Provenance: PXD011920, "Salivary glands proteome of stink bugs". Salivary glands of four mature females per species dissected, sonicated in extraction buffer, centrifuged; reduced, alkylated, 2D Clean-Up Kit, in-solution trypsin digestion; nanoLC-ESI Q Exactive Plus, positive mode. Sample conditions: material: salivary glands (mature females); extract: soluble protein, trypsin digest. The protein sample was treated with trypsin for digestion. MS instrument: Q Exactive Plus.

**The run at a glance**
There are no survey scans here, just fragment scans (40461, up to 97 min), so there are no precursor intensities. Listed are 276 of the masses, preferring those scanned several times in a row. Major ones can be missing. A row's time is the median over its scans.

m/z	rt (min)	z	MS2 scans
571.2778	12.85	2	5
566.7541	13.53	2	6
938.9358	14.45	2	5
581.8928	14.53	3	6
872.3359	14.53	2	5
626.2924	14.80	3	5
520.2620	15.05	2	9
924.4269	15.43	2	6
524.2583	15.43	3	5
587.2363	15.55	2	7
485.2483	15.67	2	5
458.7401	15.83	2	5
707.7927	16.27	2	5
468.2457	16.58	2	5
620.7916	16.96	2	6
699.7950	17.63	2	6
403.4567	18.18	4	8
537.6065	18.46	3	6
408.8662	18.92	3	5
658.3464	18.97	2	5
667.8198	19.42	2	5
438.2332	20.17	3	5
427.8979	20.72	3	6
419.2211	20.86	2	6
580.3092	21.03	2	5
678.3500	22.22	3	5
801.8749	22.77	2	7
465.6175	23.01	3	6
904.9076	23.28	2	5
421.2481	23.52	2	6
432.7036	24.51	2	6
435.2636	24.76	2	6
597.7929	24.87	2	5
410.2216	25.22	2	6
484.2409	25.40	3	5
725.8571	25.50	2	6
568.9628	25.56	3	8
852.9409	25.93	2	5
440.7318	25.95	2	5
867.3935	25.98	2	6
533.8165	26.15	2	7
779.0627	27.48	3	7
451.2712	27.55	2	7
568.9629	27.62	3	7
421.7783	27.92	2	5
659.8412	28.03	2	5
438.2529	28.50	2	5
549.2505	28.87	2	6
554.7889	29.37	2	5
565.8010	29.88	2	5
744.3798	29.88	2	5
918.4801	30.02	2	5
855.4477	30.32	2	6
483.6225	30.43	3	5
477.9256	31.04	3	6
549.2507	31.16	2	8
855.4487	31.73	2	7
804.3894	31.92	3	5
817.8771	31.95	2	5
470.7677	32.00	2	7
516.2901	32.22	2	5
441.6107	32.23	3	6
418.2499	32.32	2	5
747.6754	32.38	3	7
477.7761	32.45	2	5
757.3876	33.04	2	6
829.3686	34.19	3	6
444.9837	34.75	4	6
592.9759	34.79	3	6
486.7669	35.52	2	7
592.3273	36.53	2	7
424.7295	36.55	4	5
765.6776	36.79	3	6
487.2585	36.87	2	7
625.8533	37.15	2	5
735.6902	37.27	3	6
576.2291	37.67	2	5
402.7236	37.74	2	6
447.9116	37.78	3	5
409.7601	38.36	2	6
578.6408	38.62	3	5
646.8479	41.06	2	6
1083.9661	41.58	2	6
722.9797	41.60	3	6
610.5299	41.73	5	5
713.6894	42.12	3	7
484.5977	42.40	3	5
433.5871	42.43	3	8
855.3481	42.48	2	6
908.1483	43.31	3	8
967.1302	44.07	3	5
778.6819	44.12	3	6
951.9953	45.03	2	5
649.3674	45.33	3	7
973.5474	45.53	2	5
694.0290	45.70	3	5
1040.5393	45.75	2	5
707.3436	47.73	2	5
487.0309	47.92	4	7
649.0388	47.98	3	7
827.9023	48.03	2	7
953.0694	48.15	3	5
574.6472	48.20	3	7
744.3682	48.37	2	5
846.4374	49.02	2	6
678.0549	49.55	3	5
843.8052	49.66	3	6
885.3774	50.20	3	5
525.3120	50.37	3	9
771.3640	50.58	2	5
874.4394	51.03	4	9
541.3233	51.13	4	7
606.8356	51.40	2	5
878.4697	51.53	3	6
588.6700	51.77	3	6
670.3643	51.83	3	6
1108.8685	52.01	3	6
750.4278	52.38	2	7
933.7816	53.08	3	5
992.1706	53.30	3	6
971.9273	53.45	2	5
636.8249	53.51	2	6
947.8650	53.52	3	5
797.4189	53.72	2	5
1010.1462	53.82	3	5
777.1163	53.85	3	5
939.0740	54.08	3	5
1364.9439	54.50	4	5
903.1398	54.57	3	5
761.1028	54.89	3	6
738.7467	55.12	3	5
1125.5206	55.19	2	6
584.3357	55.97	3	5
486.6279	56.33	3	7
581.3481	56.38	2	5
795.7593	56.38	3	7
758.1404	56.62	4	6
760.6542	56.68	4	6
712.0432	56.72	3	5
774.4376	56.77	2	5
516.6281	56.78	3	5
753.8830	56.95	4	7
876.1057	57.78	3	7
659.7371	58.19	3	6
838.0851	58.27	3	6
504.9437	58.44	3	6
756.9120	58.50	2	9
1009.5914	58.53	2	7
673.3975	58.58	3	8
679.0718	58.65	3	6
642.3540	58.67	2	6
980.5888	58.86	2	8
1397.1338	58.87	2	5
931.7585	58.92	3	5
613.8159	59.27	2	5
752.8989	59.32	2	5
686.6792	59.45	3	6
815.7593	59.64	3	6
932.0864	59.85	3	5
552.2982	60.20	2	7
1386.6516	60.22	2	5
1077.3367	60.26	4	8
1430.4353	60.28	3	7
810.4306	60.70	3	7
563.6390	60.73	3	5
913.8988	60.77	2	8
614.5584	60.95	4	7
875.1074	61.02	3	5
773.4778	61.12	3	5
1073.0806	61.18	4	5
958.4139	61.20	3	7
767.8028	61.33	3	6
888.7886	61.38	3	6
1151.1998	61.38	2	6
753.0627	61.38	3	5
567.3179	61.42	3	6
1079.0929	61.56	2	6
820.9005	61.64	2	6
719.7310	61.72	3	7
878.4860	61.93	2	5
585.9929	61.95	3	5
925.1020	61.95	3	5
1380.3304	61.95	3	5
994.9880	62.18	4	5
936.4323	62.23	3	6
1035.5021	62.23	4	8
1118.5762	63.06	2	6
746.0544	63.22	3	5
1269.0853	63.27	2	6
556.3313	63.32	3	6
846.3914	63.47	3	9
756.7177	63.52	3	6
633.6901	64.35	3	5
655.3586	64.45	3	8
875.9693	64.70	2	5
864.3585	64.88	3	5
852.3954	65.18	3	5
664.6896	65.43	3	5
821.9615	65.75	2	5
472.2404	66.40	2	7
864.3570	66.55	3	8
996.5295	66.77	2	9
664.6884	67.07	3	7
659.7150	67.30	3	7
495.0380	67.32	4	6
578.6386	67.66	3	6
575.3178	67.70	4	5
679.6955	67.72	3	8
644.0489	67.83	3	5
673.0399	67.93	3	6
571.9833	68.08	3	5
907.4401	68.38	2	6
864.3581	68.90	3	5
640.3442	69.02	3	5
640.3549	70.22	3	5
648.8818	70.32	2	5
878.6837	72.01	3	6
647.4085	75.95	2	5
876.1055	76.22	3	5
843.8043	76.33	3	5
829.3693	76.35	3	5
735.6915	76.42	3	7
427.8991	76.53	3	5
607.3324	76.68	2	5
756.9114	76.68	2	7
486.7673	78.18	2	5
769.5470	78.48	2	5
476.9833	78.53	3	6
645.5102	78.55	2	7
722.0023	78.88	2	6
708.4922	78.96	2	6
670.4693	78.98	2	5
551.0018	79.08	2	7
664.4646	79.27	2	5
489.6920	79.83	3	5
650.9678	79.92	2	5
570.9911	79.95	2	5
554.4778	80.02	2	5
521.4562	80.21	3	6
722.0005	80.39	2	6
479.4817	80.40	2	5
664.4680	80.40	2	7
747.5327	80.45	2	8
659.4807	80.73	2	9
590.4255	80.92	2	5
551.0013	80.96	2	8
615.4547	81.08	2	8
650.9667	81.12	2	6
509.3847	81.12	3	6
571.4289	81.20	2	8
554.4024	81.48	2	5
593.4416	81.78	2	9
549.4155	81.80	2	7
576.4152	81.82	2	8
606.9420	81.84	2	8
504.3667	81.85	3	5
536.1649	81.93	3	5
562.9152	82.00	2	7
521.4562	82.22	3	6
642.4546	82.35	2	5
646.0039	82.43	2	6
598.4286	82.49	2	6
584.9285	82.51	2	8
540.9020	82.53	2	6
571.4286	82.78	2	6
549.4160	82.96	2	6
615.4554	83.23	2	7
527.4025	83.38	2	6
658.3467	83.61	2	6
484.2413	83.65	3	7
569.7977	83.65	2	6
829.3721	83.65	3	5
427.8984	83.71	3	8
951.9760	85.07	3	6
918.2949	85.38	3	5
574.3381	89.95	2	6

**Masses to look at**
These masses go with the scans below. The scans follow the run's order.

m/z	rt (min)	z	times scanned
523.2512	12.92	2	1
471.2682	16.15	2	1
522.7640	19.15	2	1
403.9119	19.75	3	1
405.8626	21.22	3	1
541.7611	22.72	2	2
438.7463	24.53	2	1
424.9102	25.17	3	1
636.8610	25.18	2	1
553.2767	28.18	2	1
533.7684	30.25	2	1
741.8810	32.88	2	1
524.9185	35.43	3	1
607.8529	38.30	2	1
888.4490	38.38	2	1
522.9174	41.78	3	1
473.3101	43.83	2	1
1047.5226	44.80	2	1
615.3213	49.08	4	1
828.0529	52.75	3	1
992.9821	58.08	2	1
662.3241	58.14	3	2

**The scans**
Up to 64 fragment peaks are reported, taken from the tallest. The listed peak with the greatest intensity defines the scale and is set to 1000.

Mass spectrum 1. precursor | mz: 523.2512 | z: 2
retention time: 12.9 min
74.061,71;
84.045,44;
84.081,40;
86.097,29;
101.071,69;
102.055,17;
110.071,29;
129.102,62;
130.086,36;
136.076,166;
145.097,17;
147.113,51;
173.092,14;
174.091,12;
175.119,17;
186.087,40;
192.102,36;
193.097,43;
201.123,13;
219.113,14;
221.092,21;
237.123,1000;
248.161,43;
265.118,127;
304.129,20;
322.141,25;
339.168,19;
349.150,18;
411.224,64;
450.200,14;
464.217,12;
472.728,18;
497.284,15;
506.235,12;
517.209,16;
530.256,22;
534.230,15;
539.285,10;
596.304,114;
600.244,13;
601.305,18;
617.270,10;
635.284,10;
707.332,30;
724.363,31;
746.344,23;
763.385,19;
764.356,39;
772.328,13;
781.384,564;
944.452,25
Proposed sequence: TYGQGQYTK - 99%
Peaks accounted for: 74.061 a1 | 84.045 imm. Q-17 | 84.081 imm. K-17 | 101.071 imm. Q | 129.102 y1-18 | 130.086 y1-17 | 136.076 imm. Y | 147.113 y1 | 186.087 int GQ | 193.097 int YG-28 | 221.092 int YG | 237.123 a2 | 248.161 y2 | 265.118 b2 | 304.129 b3-18 | 322.141 b3 | 349.150 int YGQ | 411.224 y3 | 450.200 b4 | 464.217 y8-17^2 | 472.728 y8^2 | 539.285 y4 | 596.304 y5 | 617.270 b6-18 | 635.284 b6 | 707.332 y6-17 | 724.363 y6 | 764.356 y7-17 | 781.384 y7 | 944.452 y8

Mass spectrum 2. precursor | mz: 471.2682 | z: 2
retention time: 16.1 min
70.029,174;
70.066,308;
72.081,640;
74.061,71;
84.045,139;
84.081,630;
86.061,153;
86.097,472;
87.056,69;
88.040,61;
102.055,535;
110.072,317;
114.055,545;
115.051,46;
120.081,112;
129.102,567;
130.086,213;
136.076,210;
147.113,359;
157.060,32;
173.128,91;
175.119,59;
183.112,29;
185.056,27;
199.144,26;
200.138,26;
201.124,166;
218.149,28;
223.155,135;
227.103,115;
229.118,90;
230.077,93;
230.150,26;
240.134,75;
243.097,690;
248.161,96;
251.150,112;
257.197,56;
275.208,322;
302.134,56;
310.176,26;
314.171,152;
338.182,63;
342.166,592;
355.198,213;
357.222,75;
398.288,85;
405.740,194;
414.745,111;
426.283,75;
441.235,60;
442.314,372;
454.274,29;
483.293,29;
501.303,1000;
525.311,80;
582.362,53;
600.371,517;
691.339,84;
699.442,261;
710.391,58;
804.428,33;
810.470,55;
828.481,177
Proposed sequence: [Acetyl]-AEVVPEKK - 99%
Peaks accounted for: 70.066 imm. P | 72.081 imm. V | 84.045 imm. E-18 | 84.081 imm. K-17 | 86.061 a1 | 102.055 imm. E | 114.055 b1 | 129.102 y1-18 | 130.086 y1-17 | 147.113 y1 | 199.144 int VV | 201.124 int EV-28 | 227.103 int PE | 229.118 int EV | 243.097 b2 | 257.197 y2-18 | 275.208 y2 | 314.171 a3 | 342.166 b3 | 355.198 int PEK | 405.740 y7-18^2 | 414.745 y7^2 | 441.235 b4 | 483.293 y4-18 | 501.303 y4 | 582.362 y5-18 | 600.371 y5 | 699.442 y6 | 810.470 y7-18 | 828.481 y7

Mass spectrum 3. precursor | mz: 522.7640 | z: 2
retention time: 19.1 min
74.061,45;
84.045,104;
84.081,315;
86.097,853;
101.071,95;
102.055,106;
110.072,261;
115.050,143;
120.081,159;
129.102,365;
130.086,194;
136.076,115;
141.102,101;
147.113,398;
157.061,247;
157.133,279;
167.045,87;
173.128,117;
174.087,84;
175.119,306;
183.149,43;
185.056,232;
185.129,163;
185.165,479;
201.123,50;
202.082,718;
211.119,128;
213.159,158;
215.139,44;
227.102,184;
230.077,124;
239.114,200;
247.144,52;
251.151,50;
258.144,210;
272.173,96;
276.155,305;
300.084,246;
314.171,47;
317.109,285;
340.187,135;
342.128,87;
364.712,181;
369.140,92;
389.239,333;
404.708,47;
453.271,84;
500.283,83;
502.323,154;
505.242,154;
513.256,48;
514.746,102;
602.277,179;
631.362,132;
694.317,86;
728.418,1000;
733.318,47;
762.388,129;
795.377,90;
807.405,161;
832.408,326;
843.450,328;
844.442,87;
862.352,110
Proposed sequence: NSDPEIIEK - 99%
Peaks accounted for: 84.045 imm. E-18 | 84.081 imm. K-17 | 86.097 imm. L/I | 102.055 imm. E | 129.102 y1-18 | 130.086 y1-17 | 147.113 y1 | 174.087 a2 | 185.056 b2-17 | 202.082 b2 | 227.102 int PE | 258.144 y2-18 | 276.155 y2 | 300.084 b3-17 | 317.109 b3 | 340.187 int PEI | 342.128 int DPE | 364.712 y6^2 | 389.239 y3 | 453.271 int PEII | 502.323 y4 | 631.362 y5 | 728.418 y6 | 843.450 y7

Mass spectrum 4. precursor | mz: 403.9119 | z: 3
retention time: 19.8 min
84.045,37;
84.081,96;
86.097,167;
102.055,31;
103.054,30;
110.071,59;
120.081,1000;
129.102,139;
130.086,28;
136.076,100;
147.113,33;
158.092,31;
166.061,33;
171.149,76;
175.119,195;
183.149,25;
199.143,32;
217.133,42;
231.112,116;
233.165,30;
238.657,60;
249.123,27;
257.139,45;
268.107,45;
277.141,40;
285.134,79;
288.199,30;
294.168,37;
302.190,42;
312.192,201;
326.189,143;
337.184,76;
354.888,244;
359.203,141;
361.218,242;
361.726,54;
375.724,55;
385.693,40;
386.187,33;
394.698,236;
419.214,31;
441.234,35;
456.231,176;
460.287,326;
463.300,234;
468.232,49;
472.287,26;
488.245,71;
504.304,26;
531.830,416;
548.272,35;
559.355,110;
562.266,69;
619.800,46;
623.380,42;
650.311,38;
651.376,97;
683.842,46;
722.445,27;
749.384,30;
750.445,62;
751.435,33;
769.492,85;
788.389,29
Proposed sequence: FHRPIVVSVR - 99%
Peaks accounted for: 86.097 imm. L/I | 110.071 imm. H | 120.081 imm. F | 158.092 y1-17 | 171.149 int VV-28 | 175.119 y1 | 199.143 int VV | 257.139 a2 | 285.134 b2 | 294.168 int HR | 326.189 b5^2 | 354.888 y9^3 | 361.218 y3 | 375.724 b6^2 | 441.234 b3 | 460.287 y4 | 463.300 y8^2 | 504.304 int HRPI | 531.830 y9^2 | 559.355 y5 | 623.380 a5 | 651.376 b5 | 722.445 a6 | 750.445 b6 | 769.492 y7

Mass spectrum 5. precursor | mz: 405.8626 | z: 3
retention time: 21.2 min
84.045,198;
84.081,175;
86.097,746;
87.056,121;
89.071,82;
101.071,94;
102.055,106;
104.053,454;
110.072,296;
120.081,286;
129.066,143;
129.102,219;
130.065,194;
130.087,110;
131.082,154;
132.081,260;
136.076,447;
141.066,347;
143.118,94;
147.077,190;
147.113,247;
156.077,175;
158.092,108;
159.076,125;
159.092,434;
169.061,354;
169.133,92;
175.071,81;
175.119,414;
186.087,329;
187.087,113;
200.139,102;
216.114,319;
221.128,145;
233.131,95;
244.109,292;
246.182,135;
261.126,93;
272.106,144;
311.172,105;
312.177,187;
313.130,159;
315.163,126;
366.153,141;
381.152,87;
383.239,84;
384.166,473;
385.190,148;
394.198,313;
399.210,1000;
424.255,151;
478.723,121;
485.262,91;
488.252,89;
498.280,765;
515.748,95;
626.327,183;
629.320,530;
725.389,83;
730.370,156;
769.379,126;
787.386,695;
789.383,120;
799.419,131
Proposed sequence: ANGWGTMVSHR - 99%
Peaks accounted for: 87.056 imm. N | 104.053 imm. M | 110.072 imm. H | 131.082 int GT-28 | 141.066 int GT-18 | 158.092 a2 | 159.076 int GT | 159.092 imm. W | 169.061 b2-17 | 175.119 y1 | 186.087 b2 | 216.114 int GW-28 | 244.109 int GW | 312.177 y2 | 315.163 y5^2 | 385.190 y7-18^2 | 394.198 y7^2 | 399.210 y3 | 478.723 y8-17^2 | 498.280 y4 | 515.748 y9^2 | 629.320 y5 | 730.370 y6 | 769.379 y7-18 | 787.386 y7

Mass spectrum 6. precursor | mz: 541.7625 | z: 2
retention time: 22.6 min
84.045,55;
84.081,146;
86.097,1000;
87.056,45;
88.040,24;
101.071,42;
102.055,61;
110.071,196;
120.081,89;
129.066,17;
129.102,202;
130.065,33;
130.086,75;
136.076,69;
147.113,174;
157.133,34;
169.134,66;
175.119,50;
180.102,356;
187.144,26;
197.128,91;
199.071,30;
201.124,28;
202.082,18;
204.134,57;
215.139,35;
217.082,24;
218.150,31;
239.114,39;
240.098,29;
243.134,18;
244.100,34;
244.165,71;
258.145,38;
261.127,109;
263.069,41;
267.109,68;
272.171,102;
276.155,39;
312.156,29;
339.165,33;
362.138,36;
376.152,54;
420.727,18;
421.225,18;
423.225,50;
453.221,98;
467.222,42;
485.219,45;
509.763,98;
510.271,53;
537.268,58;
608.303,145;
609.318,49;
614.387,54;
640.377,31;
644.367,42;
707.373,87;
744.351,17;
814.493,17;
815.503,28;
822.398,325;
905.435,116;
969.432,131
Proposed sequence: IM[Oxidation]DVANFEK - 99%
Peaks accounted for: 84.045 imm. E-18 | 84.081 imm. K-17 | 86.097 imm. L/I | 87.056 imm. N | 88.040 imm. D | 102.055 imm. E | 120.081 imm. F | 129.102 y1-18 | 130.086 y1-17 | 147.113 y1 | 197.128 b2-64 | 258.145 y2-18 | 261.127 b2 | 263.069 int M[Oxidation]D | 276.155 y2 | 312.156 b3-64 | 362.138 int M[Oxidation]DV | 376.152 b3 | 423.225 y3 | 453.221 y8-64^2 | 485.219 y8^2 | 509.763 parent-64^2 | 537.268 y4 | 608.303 y5 | 707.373 y6 | 822.398 y7 | 905.435 y8-64 | 969.432 y8

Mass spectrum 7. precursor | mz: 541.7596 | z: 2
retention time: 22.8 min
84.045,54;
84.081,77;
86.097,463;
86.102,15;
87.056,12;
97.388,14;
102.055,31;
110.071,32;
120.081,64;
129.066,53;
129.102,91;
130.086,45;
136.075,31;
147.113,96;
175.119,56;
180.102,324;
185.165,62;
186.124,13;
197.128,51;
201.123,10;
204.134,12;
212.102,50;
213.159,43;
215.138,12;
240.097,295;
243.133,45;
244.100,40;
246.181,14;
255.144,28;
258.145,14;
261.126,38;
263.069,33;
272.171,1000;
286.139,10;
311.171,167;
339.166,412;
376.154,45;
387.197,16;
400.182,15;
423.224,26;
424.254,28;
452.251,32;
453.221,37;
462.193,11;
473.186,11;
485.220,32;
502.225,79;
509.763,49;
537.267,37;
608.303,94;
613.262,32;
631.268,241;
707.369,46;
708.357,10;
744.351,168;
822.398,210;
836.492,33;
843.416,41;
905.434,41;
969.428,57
Same precursor as scan 6 and at about the same time. Shared peaks include that scan's y1, y3, y4, y5, y6, y7, y8 and y8^2.
Proposed sequence: IM[Oxidation]DVANFEK - 90%
Peaks accounted for: 84.045 imm. E-18 | 84.081 imm. K-17 | 86.097 imm. L/I | 87.056 imm. N | 102.055 imm. E | 120.081 imm. F | 129.102 y1-18 | 130.086 y1-17 | 147.113 y1 | 197.128 b2-64 | 258.145 y2-18 | 261.126 b2 | 286.139 int DVA | 376.154 b3 | 400.182 int DVAN | 423.224 y3 | 453.221 y8-64^2 | 485.220 y8^2 | 509.763 parent-64^2 | 537.267 y4 | 608.303 y5 | 707.369 y6 | 822.398 y7 | 905.434 y8-64 | 969.428 y8

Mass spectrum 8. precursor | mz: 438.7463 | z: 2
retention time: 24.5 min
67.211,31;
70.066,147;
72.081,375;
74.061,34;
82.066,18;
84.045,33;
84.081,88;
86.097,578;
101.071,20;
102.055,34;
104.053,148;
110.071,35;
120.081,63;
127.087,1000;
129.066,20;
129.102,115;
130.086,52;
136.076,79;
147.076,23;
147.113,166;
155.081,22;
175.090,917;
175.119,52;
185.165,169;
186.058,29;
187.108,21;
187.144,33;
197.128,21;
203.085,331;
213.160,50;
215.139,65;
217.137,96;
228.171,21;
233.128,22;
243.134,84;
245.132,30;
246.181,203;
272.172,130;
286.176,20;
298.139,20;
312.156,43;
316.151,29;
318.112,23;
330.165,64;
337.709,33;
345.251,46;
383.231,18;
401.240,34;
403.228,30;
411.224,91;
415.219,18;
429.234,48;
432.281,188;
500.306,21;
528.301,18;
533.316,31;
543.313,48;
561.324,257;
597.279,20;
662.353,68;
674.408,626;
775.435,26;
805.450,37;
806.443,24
Proposed sequence: AMLESVVK - 99%
Peaks accounted for: 72.081 imm. V | 84.045 imm. E-18 | 84.081 imm. K-17 | 86.097 imm. L/I | 102.055 imm. E | 104.053 imm. M | 129.102 y1-18 | 130.086 y1-17 | 147.113 y1 | 175.090 a2 | 187.108 int SV | 203.085 b2 | 215.139 int LE-28 | 217.137 int ML-28 | 228.171 y2-18 | 243.134 int LE | 245.132 int ML | 246.181 y2 | 286.176 int SVV | 298.139 int ESV-18 | 312.156 int LES-18 | 316.151 int ESV | 330.165 int LES | 337.709 y6^2 | 345.251 y3 | 403.228 y7^2 | 415.219 int ESVV | 429.234 int LESV | 432.281 y4 | 543.313 y5-18 | 561.324 y5 | 674.408 y6 | 805.450 y7

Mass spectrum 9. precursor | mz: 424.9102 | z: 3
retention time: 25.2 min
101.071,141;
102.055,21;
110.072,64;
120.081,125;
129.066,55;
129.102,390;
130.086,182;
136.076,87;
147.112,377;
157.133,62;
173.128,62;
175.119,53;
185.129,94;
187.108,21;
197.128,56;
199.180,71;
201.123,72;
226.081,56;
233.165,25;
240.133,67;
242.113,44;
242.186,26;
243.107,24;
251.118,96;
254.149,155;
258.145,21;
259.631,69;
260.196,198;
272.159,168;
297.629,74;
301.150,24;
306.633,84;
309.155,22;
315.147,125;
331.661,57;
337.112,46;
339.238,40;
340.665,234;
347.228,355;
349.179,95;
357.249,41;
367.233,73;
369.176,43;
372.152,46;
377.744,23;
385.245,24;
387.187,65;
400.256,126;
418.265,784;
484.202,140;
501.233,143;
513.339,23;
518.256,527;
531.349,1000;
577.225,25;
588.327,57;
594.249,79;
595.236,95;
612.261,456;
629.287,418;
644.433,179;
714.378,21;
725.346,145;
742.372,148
Proposed sequence: KEENQLIASLK - 99%
Peaks accounted for: 101.071 imm. Q | 102.055 imm. E | 129.102 y1-18 | 130.086 y1-17 | 147.112 y1 | 157.133 int IA-28 | 185.129 int IA | 201.123 y4-17^2 | 240.133 b2-18 | 242.113 b4-18^2 | 242.186 y2-18 | 243.107 int NQ | 251.118 b4^2 | 254.149 int IAS-18 | 258.145 b2 | 260.196 y2 | 272.159 int IAS | 306.633 b5-17^2 | 315.147 b5^2 | 347.228 y3 | 369.176 b3-18 | 372.152 int ENQ | 377.744 y7-18^2 | 385.245 int LIAS | 387.187 b3 | 400.256 y4-18 | 418.265 y4 | 484.202 b4-17 | 501.233 b4 | 513.339 y5-18 | 531.349 y5 | 612.261 b5-17 | 629.287 b5 | 644.433 y6 | 714.378 a6 | 725.346 b6-17 | 742.372 b6

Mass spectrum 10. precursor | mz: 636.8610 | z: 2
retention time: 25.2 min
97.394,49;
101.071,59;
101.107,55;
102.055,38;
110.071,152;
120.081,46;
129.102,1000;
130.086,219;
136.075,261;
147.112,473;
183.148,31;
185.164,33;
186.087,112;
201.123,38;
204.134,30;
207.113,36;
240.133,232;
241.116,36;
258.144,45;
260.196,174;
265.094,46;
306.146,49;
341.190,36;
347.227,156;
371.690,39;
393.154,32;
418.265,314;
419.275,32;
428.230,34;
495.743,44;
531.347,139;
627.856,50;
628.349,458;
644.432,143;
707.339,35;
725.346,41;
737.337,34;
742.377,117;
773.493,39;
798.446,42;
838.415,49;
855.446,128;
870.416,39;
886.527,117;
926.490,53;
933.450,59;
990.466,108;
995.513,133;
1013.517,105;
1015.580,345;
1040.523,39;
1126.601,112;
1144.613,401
Same neutral mass as scan 9, in a different charge state and at about the same time. The peaks in common include scan 9's b2, b6, y1, y2, y3, y4, y5 and y6.
Proposed sequence: KEENQLIASLK - 99%
Peaks accounted for: 101.071 imm. Q | 101.107 a1 | 102.055 imm. E | 129.102 y1-18 | 130.086 y1-17 | 147.112 y1 | 201.123 int SL | 240.133 b2-18 | 241.116 b2-17 | 258.144 b2 | 260.196 y2 | 306.146 b5-18^2 | 347.227 y3 | 371.690 b6^2 | 418.265 y4 | 428.230 b7^2 | 531.347 y5 | 627.856 parent-18^2 | 628.349 parent-17^2 | 644.432 y6 | 725.346 b6-17 | 742.377 b6 | 838.415 b7-17 | 855.446 b7 | 886.527 y8 | 926.490 b8 | 995.513 b9-18 | 1013.517 b9 | 1015.580 y9 | 1126.601 b10 | 1144.613 y10

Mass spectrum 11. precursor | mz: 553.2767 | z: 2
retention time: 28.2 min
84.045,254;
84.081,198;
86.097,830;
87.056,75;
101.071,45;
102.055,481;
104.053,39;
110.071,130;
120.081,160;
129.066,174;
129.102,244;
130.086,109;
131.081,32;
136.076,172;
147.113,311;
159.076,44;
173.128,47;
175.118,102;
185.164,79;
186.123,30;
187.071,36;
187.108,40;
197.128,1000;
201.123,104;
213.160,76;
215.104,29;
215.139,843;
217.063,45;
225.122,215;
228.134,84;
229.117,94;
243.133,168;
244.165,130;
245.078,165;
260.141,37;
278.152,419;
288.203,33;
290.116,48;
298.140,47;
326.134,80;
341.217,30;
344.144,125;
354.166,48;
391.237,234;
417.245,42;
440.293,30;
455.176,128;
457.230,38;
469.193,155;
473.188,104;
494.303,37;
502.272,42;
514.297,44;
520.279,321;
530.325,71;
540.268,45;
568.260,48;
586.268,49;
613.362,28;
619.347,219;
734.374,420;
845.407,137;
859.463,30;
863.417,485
Proposed sequence: EIEDVEIMK - 99%
Peaks accounted for: 84.045 imm. E-18 | 84.081 imm. K-17 | 86.097 imm. L/I | 102.055 a1 | 104.053 imm. M | 129.102 y1-18 | 130.086 y1-17 | 147.113 y1 | 187.108 int DV-28 | 201.123 int VE-28 | 215.104 int DV | 215.139 a2 | 225.122 b2-18 | 229.117 int VE | 243.133 b2 | 245.078 int ED | 260.141 y2-18 | 278.152 y2 | 326.134 int EDV-18 | 344.144 int EDV | 354.166 b3-18 | 391.237 y3 | 457.230 int IEDV | 469.193 b4-18 | 473.188 int EDVE | 502.272 y4-18 | 520.279 y4 | 568.260 b5-18 | 586.268 b5 | 619.347 y5 | 734.374 y6 | 845.407 y7-18 | 863.417 y7

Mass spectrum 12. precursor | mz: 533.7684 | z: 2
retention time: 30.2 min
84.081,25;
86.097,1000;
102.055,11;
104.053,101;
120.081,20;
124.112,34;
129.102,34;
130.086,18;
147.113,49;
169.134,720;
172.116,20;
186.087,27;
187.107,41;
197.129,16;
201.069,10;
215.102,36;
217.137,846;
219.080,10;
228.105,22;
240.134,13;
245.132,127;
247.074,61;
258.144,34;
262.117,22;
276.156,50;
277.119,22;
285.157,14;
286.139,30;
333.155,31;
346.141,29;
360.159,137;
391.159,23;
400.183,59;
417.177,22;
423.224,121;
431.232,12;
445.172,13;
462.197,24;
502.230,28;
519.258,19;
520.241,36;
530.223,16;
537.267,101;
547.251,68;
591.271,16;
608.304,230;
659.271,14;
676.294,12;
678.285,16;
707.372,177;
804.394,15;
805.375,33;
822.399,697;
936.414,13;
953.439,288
Compared with scan 7, the neutral mass is about 15.98 Da lighter. Recurring here: that scan's y1, y3, y4, y5, y6 and y7. Moved by the same mass: that scan's y8 to 953.439.
Proposed sequence: IMDVANFEK - 90%
Peaks accounted for: 84.081 imm. K-17 | 86.097 imm. L/I | 102.055 imm. E | 104.053 imm. M | 120.081 imm. F | 129.102 y1-18 | 130.086 y1-17 | 147.113 y1 | 186.087 int AN | 187.107 int DV-28 | 215.102 int DV | 217.137 a2 | 219.080 int MD-28 | 245.132 b2 | 247.074 int MD | 258.144 y2-18 | 262.117 int NF | 276.156 y2 | 277.119 int FE | 285.157 int VAN | 286.139 int DVA | 333.155 int ANF | 346.141 int MDV | 360.159 b3 | 391.159 int NFE | 400.183 int DVAN | 417.177 int MDVA | 423.224 y3 | 462.197 int ANFE | 519.258 y4-18 | 520.241 y4-17 | 537.267 y4 | 608.304 y5 | 707.372 y6 | 804.394 y7-18 | 805.375 y7-17 | 822.399 y7 | 936.414 y8-17 | 953.439 y8

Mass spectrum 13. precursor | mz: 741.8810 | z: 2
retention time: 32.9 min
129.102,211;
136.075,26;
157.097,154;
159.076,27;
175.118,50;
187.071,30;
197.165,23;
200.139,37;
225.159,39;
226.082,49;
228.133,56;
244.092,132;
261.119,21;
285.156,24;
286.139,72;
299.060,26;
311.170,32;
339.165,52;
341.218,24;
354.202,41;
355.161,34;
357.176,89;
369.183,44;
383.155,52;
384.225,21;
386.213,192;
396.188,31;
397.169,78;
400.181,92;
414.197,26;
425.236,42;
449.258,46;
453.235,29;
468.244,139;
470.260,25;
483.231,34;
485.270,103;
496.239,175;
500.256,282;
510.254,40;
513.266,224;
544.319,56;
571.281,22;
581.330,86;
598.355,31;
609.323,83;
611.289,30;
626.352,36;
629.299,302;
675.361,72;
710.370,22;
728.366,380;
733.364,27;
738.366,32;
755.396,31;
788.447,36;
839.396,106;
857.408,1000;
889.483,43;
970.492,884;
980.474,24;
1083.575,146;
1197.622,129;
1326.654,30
Proposed sequence: GVENLIEVENPNR - 99%
Peaks accounted for: 129.102 a2 | 157.097 b2 | 175.118 y1 | 200.139 int NL-28 | 226.082 int EN-18 | 228.133 int NL | 244.092 int EN | 286.139 b3 | 339.165 int ENL-18 | 341.218 int NLI | 357.176 int ENL | 369.183 y3-17 | 383.155 b4-17 | 386.213 y3 | 400.181 b4 | 470.260 int ENLI | 483.231 y4-17 | 485.270 a5 | 496.239 b5-17 | 500.256 y4 | 513.266 b5 | 598.355 a6 | 609.323 b6-17 | 611.289 y5-18 | 626.352 b6 | 629.299 y5 | 728.366 y6 | 733.364 parent-17^2 | 738.366 b7-17 | 755.396 b7 | 839.396 y7-18 | 857.408 y7 | 970.492 y8 | 1083.575 y9 | 1197.622 y10 | 1326.654 y11

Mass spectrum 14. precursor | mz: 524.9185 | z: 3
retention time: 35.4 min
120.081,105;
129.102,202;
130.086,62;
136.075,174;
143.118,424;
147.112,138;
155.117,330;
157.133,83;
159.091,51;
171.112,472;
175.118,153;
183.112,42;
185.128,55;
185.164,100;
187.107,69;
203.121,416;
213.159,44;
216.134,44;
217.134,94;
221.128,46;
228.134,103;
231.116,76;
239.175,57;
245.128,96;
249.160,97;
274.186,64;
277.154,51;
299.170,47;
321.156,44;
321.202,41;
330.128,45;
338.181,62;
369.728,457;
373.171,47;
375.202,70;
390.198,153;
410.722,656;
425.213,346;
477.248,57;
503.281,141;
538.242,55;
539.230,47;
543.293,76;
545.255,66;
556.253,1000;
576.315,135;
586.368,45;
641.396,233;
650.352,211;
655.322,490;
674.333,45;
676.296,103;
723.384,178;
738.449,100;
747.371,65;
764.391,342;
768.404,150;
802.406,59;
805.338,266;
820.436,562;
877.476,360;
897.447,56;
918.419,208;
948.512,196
Proposed sequence: SKEEAMELVMSYR - 99%
Peaks accounted for: 136.075 imm. Y | 175.118 y1 | 216.134 b2 | 321.156 y2-17 | 330.128 int EEA | 338.181 y2 | 425.213 y3 | 538.242 y4-18 | 539.230 y4-17 | 545.255 b5 | 556.253 y4 | 655.322 y5 | 676.296 b6 | 768.404 y6 | 805.338 b7 | 897.447 y7 | 918.419 b8

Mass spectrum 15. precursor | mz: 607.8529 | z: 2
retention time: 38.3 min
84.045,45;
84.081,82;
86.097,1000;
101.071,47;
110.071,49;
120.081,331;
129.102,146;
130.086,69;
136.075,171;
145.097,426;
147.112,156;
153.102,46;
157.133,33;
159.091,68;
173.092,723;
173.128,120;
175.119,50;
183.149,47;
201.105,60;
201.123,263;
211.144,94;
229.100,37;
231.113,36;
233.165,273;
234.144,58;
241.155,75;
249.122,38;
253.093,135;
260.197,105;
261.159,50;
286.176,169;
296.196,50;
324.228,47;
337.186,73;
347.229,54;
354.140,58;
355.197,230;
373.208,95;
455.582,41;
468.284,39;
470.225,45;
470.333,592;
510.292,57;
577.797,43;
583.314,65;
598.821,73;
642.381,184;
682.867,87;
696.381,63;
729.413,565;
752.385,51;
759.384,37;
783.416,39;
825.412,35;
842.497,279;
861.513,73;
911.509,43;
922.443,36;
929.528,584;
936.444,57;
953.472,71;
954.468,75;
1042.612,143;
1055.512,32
Proposed sequence: TALSLSGDPLLK - 99%
Peaks accounted for: 84.081 imm. K-17 | 86.097 imm. L/I | 129.102 y1-18 | 130.086 y1-17 | 145.097 a2 | 147.112 y1 | 173.092 b2 | 173.128 int LS-28 | 183.149 int PL-28 | 201.123 int LS | 211.144 int PL | 260.197 y2 | 286.176 b3 | 324.228 int PLL | 355.197 b4-18 | 373.208 b4 | 468.284 b5-18 | 470.333 y4 | 642.381 y6 | 729.413 y7 | 842.497 y8 | 929.528 y9 | 1042.612 y10

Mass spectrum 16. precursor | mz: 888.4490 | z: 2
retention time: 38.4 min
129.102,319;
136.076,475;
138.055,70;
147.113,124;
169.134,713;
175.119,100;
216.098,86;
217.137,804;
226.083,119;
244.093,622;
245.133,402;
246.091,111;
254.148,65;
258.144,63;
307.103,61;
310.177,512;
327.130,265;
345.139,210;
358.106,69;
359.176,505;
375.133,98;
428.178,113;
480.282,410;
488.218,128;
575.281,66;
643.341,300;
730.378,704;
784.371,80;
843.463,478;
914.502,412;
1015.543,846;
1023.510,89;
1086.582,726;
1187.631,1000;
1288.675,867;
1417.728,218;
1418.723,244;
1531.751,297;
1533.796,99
Proposed sequence: LMNETTATALSYGIYK - 99%
Peaks accounted for: 129.102 y1-18 | 136.076 imm. Y | 147.113 y1 | 216.098 int NE-28 | 217.137 a2 | 226.083 int NE-18 | 244.093 int NE | 245.133 b2 | 246.091 int MN | 310.177 y2 | 327.130 int NET-18 | 345.139 int NET | 359.176 b3 | 375.133 int MNE | 480.282 y4 | 488.218 b4 | 643.341 y5 | 730.378 y6 | 843.463 y7 | 914.502 y8 | 1015.543 y9 | 1086.582 y10 | 1187.631 y11 | 1288.675 y12 | 1417.728 y13 | 1418.723 y13 M+1 | 1531.751 y14

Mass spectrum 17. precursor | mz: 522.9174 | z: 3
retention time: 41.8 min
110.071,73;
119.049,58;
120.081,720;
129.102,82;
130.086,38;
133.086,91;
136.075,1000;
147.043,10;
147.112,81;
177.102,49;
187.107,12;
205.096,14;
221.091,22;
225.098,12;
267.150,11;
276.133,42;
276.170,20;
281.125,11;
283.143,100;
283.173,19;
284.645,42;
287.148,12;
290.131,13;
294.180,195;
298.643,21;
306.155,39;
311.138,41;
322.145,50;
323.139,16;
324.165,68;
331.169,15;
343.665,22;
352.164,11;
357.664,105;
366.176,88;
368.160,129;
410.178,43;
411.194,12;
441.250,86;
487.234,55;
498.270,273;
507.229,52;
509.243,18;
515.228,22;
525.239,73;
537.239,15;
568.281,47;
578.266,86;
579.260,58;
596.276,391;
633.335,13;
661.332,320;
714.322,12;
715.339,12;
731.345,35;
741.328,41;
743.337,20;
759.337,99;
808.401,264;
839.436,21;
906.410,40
Proposed sequence: SVHSNAYFYGFFK - 99%
Peaks accounted for: 110.071 imm. H | 120.081 imm. F | 129.102 y1-18 | 130.086 y1-17 | 136.075 imm. Y | 147.112 y1 | 177.102 int GF-28 | 187.107 b2 | 205.096 int GF | 221.091 int YG | 225.098 int HS | 276.170 y2-18 | 283.143 int YF-28 | 290.131 b6-17^2 | 294.180 y2 | 298.643 b6^2 | 306.155 b3-18 | 311.138 int YF | 324.165 b3 | 331.169 y5^2 | 352.164 int GFF | 368.160 int FYG | 410.178 int HSNA | 411.194 b4 | 441.250 y3 | 498.270 y4 | 507.229 b5-18 | 515.228 int FYGF | 525.239 b5 | 568.281 a6 | 578.266 b6-18 | 596.276 b6 | 661.332 y5 | 731.345 y12-18^2 | 741.328 b7-18 | 759.337 b7 | 808.401 y6 | 906.410 b8

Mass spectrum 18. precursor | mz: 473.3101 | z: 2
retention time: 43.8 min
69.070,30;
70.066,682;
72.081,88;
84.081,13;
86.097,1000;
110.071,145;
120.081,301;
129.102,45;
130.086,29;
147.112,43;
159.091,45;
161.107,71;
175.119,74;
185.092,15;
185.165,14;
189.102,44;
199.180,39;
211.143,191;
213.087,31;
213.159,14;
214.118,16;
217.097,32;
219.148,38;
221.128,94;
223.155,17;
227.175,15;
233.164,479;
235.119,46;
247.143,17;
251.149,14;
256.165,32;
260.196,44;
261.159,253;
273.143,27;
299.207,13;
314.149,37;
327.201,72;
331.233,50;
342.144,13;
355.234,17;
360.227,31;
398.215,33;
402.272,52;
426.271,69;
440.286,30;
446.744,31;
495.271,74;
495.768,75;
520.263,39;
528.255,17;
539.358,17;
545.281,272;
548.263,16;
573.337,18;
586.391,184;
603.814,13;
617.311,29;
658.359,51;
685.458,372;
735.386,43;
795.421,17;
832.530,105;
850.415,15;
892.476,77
Proposed sequence: IFVLAAALK - 99%
Peaks accounted for: 72.081 imm. V | 84.081 imm. K-17 | 86.097 imm. L/I | 120.081 imm. F | 129.102 y1-18 | 130.086 y1-17 | 147.112 y1 | 185.165 int VL-28 | 213.159 int VL | 214.118 int AAA | 219.148 int FV-28 | 233.164 a2 | 247.143 int FV | 256.165 int LAA | 260.196 y2 | 261.159 b2 | 327.201 int LAAA | 331.233 y3 | 355.234 int VLAA | 360.227 b3 | 402.272 y4 | 586.391 y6 | 685.458 y7 | 832.530 y8

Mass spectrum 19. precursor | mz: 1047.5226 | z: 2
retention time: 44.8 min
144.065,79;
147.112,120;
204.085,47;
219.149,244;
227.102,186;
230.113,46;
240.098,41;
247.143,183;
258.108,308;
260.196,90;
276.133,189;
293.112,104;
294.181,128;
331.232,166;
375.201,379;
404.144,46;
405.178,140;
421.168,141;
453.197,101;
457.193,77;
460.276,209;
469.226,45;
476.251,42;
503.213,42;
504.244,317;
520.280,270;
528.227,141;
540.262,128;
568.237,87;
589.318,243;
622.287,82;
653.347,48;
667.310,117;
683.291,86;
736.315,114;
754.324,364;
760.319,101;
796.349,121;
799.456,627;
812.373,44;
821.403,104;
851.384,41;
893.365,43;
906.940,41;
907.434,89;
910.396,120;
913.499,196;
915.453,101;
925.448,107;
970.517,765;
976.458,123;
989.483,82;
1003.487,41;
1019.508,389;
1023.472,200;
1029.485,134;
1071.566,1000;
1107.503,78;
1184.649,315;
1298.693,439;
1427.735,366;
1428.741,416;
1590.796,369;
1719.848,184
Proposed sequence: VFQEYENLTGNPIEEAIK - 99%
Peaks accounted for: 147.112 y1 | 219.149 a2 | 230.113 int QE-28 | 240.098 int QE-18 | 247.143 b2 | 258.108 int QE | 260.196 y2 | 276.133 int FQ | 293.112 int EY | 331.232 y3 | 375.201 b3 | 405.178 int FQE | 421.168 int QEY | 460.276 y4 | 469.226 int PIEE | 476.251 a4 | 504.244 b4 | 540.262 int PIEEA | 568.237 int FQEY | 589.318 y5 | 653.347 int PIEEAI | 667.310 b5 | 796.349 b6 | 799.456 y7 | 893.365 b7-17 | 910.396 b7 | 913.499 y8 | 915.453 y16-18^2 | 970.517 y9 | 989.483 y17-17^2 | 1023.472 b8 | 1071.566 y10 | 1107.503 b9-17 | 1184.649 y11 | 1298.693 y12 | 1427.735 y13 | 1428.741 y13 M+1 | 1590.796 y14 | 1719.848 y15

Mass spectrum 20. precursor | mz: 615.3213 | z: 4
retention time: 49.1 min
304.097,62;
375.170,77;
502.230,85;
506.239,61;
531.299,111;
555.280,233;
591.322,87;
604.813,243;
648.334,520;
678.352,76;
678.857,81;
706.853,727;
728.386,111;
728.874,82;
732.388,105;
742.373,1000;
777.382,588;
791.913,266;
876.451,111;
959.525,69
Proposed sequence: TSWLDNRHVVFGAVVEGMDVVK - 90%
Peaks accounted for: 304.097 int GMD | 375.170 b3 | 502.230 int SWLD | 555.280 b9^2 | 591.322 y5 | 604.813 b10^2 | 648.334 y6 | 678.352 b11^2 | 678.857 b11^2 M+1 | 706.853 b12^2 | 742.373 b13^2 | 777.382 y7 | 791.913 b14^2 | 876.451 y8

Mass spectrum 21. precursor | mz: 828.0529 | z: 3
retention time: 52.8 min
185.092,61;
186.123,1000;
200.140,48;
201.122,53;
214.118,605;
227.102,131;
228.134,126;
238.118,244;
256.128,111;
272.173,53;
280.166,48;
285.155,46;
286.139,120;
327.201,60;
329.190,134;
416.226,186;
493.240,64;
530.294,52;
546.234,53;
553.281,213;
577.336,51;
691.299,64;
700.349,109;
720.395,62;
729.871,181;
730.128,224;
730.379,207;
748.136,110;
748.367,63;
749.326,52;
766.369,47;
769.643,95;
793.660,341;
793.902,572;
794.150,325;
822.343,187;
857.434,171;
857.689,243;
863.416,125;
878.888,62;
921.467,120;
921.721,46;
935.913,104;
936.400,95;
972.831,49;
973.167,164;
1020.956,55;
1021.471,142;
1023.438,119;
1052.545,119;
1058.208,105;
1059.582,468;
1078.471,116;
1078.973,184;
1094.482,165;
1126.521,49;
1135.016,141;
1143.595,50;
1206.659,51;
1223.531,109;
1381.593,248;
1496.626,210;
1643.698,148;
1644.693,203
Proposed sequence: NVLDGLNLFDGTEAC[Carbamidomethyl]YFHSGPR - 99%
Peaks accounted for: 186.123 a2 | 200.140 int LN-28 | 214.118 b2 | 228.134 int LN | 272.173 y2 | 285.155 int GLN | 286.139 int LDG | 327.201 b3 | 329.190 y3 | 416.226 y4 | 553.281 y5 | 691.299 y12^2 | 700.349 y6 | 822.343 y14^2 | 863.416 y7 | 878.888 y15^2 | 935.913 y16^2 | 1020.956 y18^2 | 1023.438 y8 | 1078.471 y19^2 | 1078.973 y19^2 M+1 | 1094.482 y9 | 1126.521 y20-17^2 | 1135.016 y20^2 | 1223.531 y10 | 1381.593 y12 | 1496.626 y13 | 1643.698 y14 | 1644.693 y14 M+1

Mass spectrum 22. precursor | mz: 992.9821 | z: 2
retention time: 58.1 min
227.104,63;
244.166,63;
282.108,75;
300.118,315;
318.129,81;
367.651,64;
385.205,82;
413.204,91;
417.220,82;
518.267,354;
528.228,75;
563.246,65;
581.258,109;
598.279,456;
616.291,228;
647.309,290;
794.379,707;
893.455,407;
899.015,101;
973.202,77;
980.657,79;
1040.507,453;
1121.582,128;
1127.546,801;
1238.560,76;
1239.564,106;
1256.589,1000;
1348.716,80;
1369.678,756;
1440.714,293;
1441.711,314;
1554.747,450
Proposed sequence: ESTLNALESFVFETQNR - 99%
Peaks accounted for: 300.118 b3-18 | 318.129 b3 | 413.204 b4-18 | 417.220 y3 | 518.267 y4 | 528.228 b5-17 | 598.279 b6-18 | 616.291 b6 | 647.309 y5 | 794.379 y6 | 1040.507 y8 | 1127.546 y9 | 1239.564 y10-17 | 1256.589 y10 | 1369.678 y11 | 1440.714 y12 | 1441.711 y12 M+1 | 1554.747 y13

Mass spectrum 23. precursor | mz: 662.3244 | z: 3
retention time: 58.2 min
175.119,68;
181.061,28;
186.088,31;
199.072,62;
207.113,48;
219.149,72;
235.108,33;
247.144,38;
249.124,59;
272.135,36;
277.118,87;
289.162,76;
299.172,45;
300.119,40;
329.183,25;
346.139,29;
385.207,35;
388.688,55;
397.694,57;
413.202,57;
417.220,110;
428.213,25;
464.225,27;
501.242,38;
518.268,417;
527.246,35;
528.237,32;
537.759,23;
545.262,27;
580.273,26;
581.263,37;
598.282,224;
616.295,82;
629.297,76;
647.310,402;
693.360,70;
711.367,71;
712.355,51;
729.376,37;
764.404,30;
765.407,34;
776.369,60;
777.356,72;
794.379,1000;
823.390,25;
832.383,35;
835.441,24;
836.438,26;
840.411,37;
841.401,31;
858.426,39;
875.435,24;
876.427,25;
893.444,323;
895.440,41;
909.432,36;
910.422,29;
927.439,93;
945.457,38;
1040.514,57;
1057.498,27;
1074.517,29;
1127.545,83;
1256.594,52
The same neutral mass as scan 22, in a different charge state and at about the same time. The peaks in common include that scan's b6, y3, y4, y5, y6, y8, y9 and y10.
Proposed sequence: ESTLNALESFVFETQNR - 99%
Peaks accounted for: 175.119 y1 | 186.088 int NA | 199.072 b2-18 | 207.113 int SF-28 | 219.149 int FV-28 | 235.108 int SF | 247.144 int FV | 249.124 int FE-28 | 272.135 y2-17 | 277.118 int FE | 289.162 y2 | 299.172 int LNA | 300.119 b3-18 | 329.183 int TLN | 388.688 y6-18^2 | 397.694 y6^2 | 413.202 b4-18 | 417.220 y3 | 428.213 int NALE | 501.242 y4-17 | 518.268 y4 | 527.246 b5-18 | 528.237 b5-17 | 545.262 b5 | 598.282 b6-18 | 616.295 b6 | 629.297 y5-18 | 647.310 y5 | 711.367 b7-18 | 712.355 b7-17 | 729.376 b7 | 776.369 y6-18 | 777.356 y6-17 | 794.379 y6 | 840.411 b8-18 | 841.401 b8-17 | 858.426 b8 | 875.435 y7-18 | 876.427 y7-17 | 893.444 y7 | 927.439 b9-18 | 945.457 b9 | 1040.514 y8 | 1074.517 b10-18 | 1127.545 y9 | 1256.594 y10

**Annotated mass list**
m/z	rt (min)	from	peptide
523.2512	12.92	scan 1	TYGQGQYTK
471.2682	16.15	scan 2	[Acetyl]-AEVVPEKK
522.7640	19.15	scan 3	NSDPEIIEK
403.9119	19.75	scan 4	FHRPIVVSVR
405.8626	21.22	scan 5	ANGWGTMVSHR
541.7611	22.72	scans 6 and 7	IM[Oxidation]DVANFEK
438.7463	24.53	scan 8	AMLESVVK
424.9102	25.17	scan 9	KEENQLIASLK
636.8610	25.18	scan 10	KEENQLIASLK
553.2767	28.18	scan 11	EIEDVEIMK
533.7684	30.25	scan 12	IMDVANFEK
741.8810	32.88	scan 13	GVENLIEVENPNR
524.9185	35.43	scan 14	SKEEAMELVMSYR
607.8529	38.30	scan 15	TALSLSGDPLLK
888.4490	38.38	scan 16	LMNETTATALSYGIYK
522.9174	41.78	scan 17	SVHSNAYFYGFFK
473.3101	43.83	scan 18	IFVLAAALK
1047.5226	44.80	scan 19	VFQEYENLTGNPIEEAIK
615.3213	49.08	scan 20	TSWLDNRHVVFGAVVEGMDVVK
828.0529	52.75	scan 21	NVLDGLNLFDGTEAC[Carbamidomethyl]YFHSGPR
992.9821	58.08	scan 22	ESTLNALESFVFETQNR
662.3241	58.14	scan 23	ESTLNALESFVFETQNR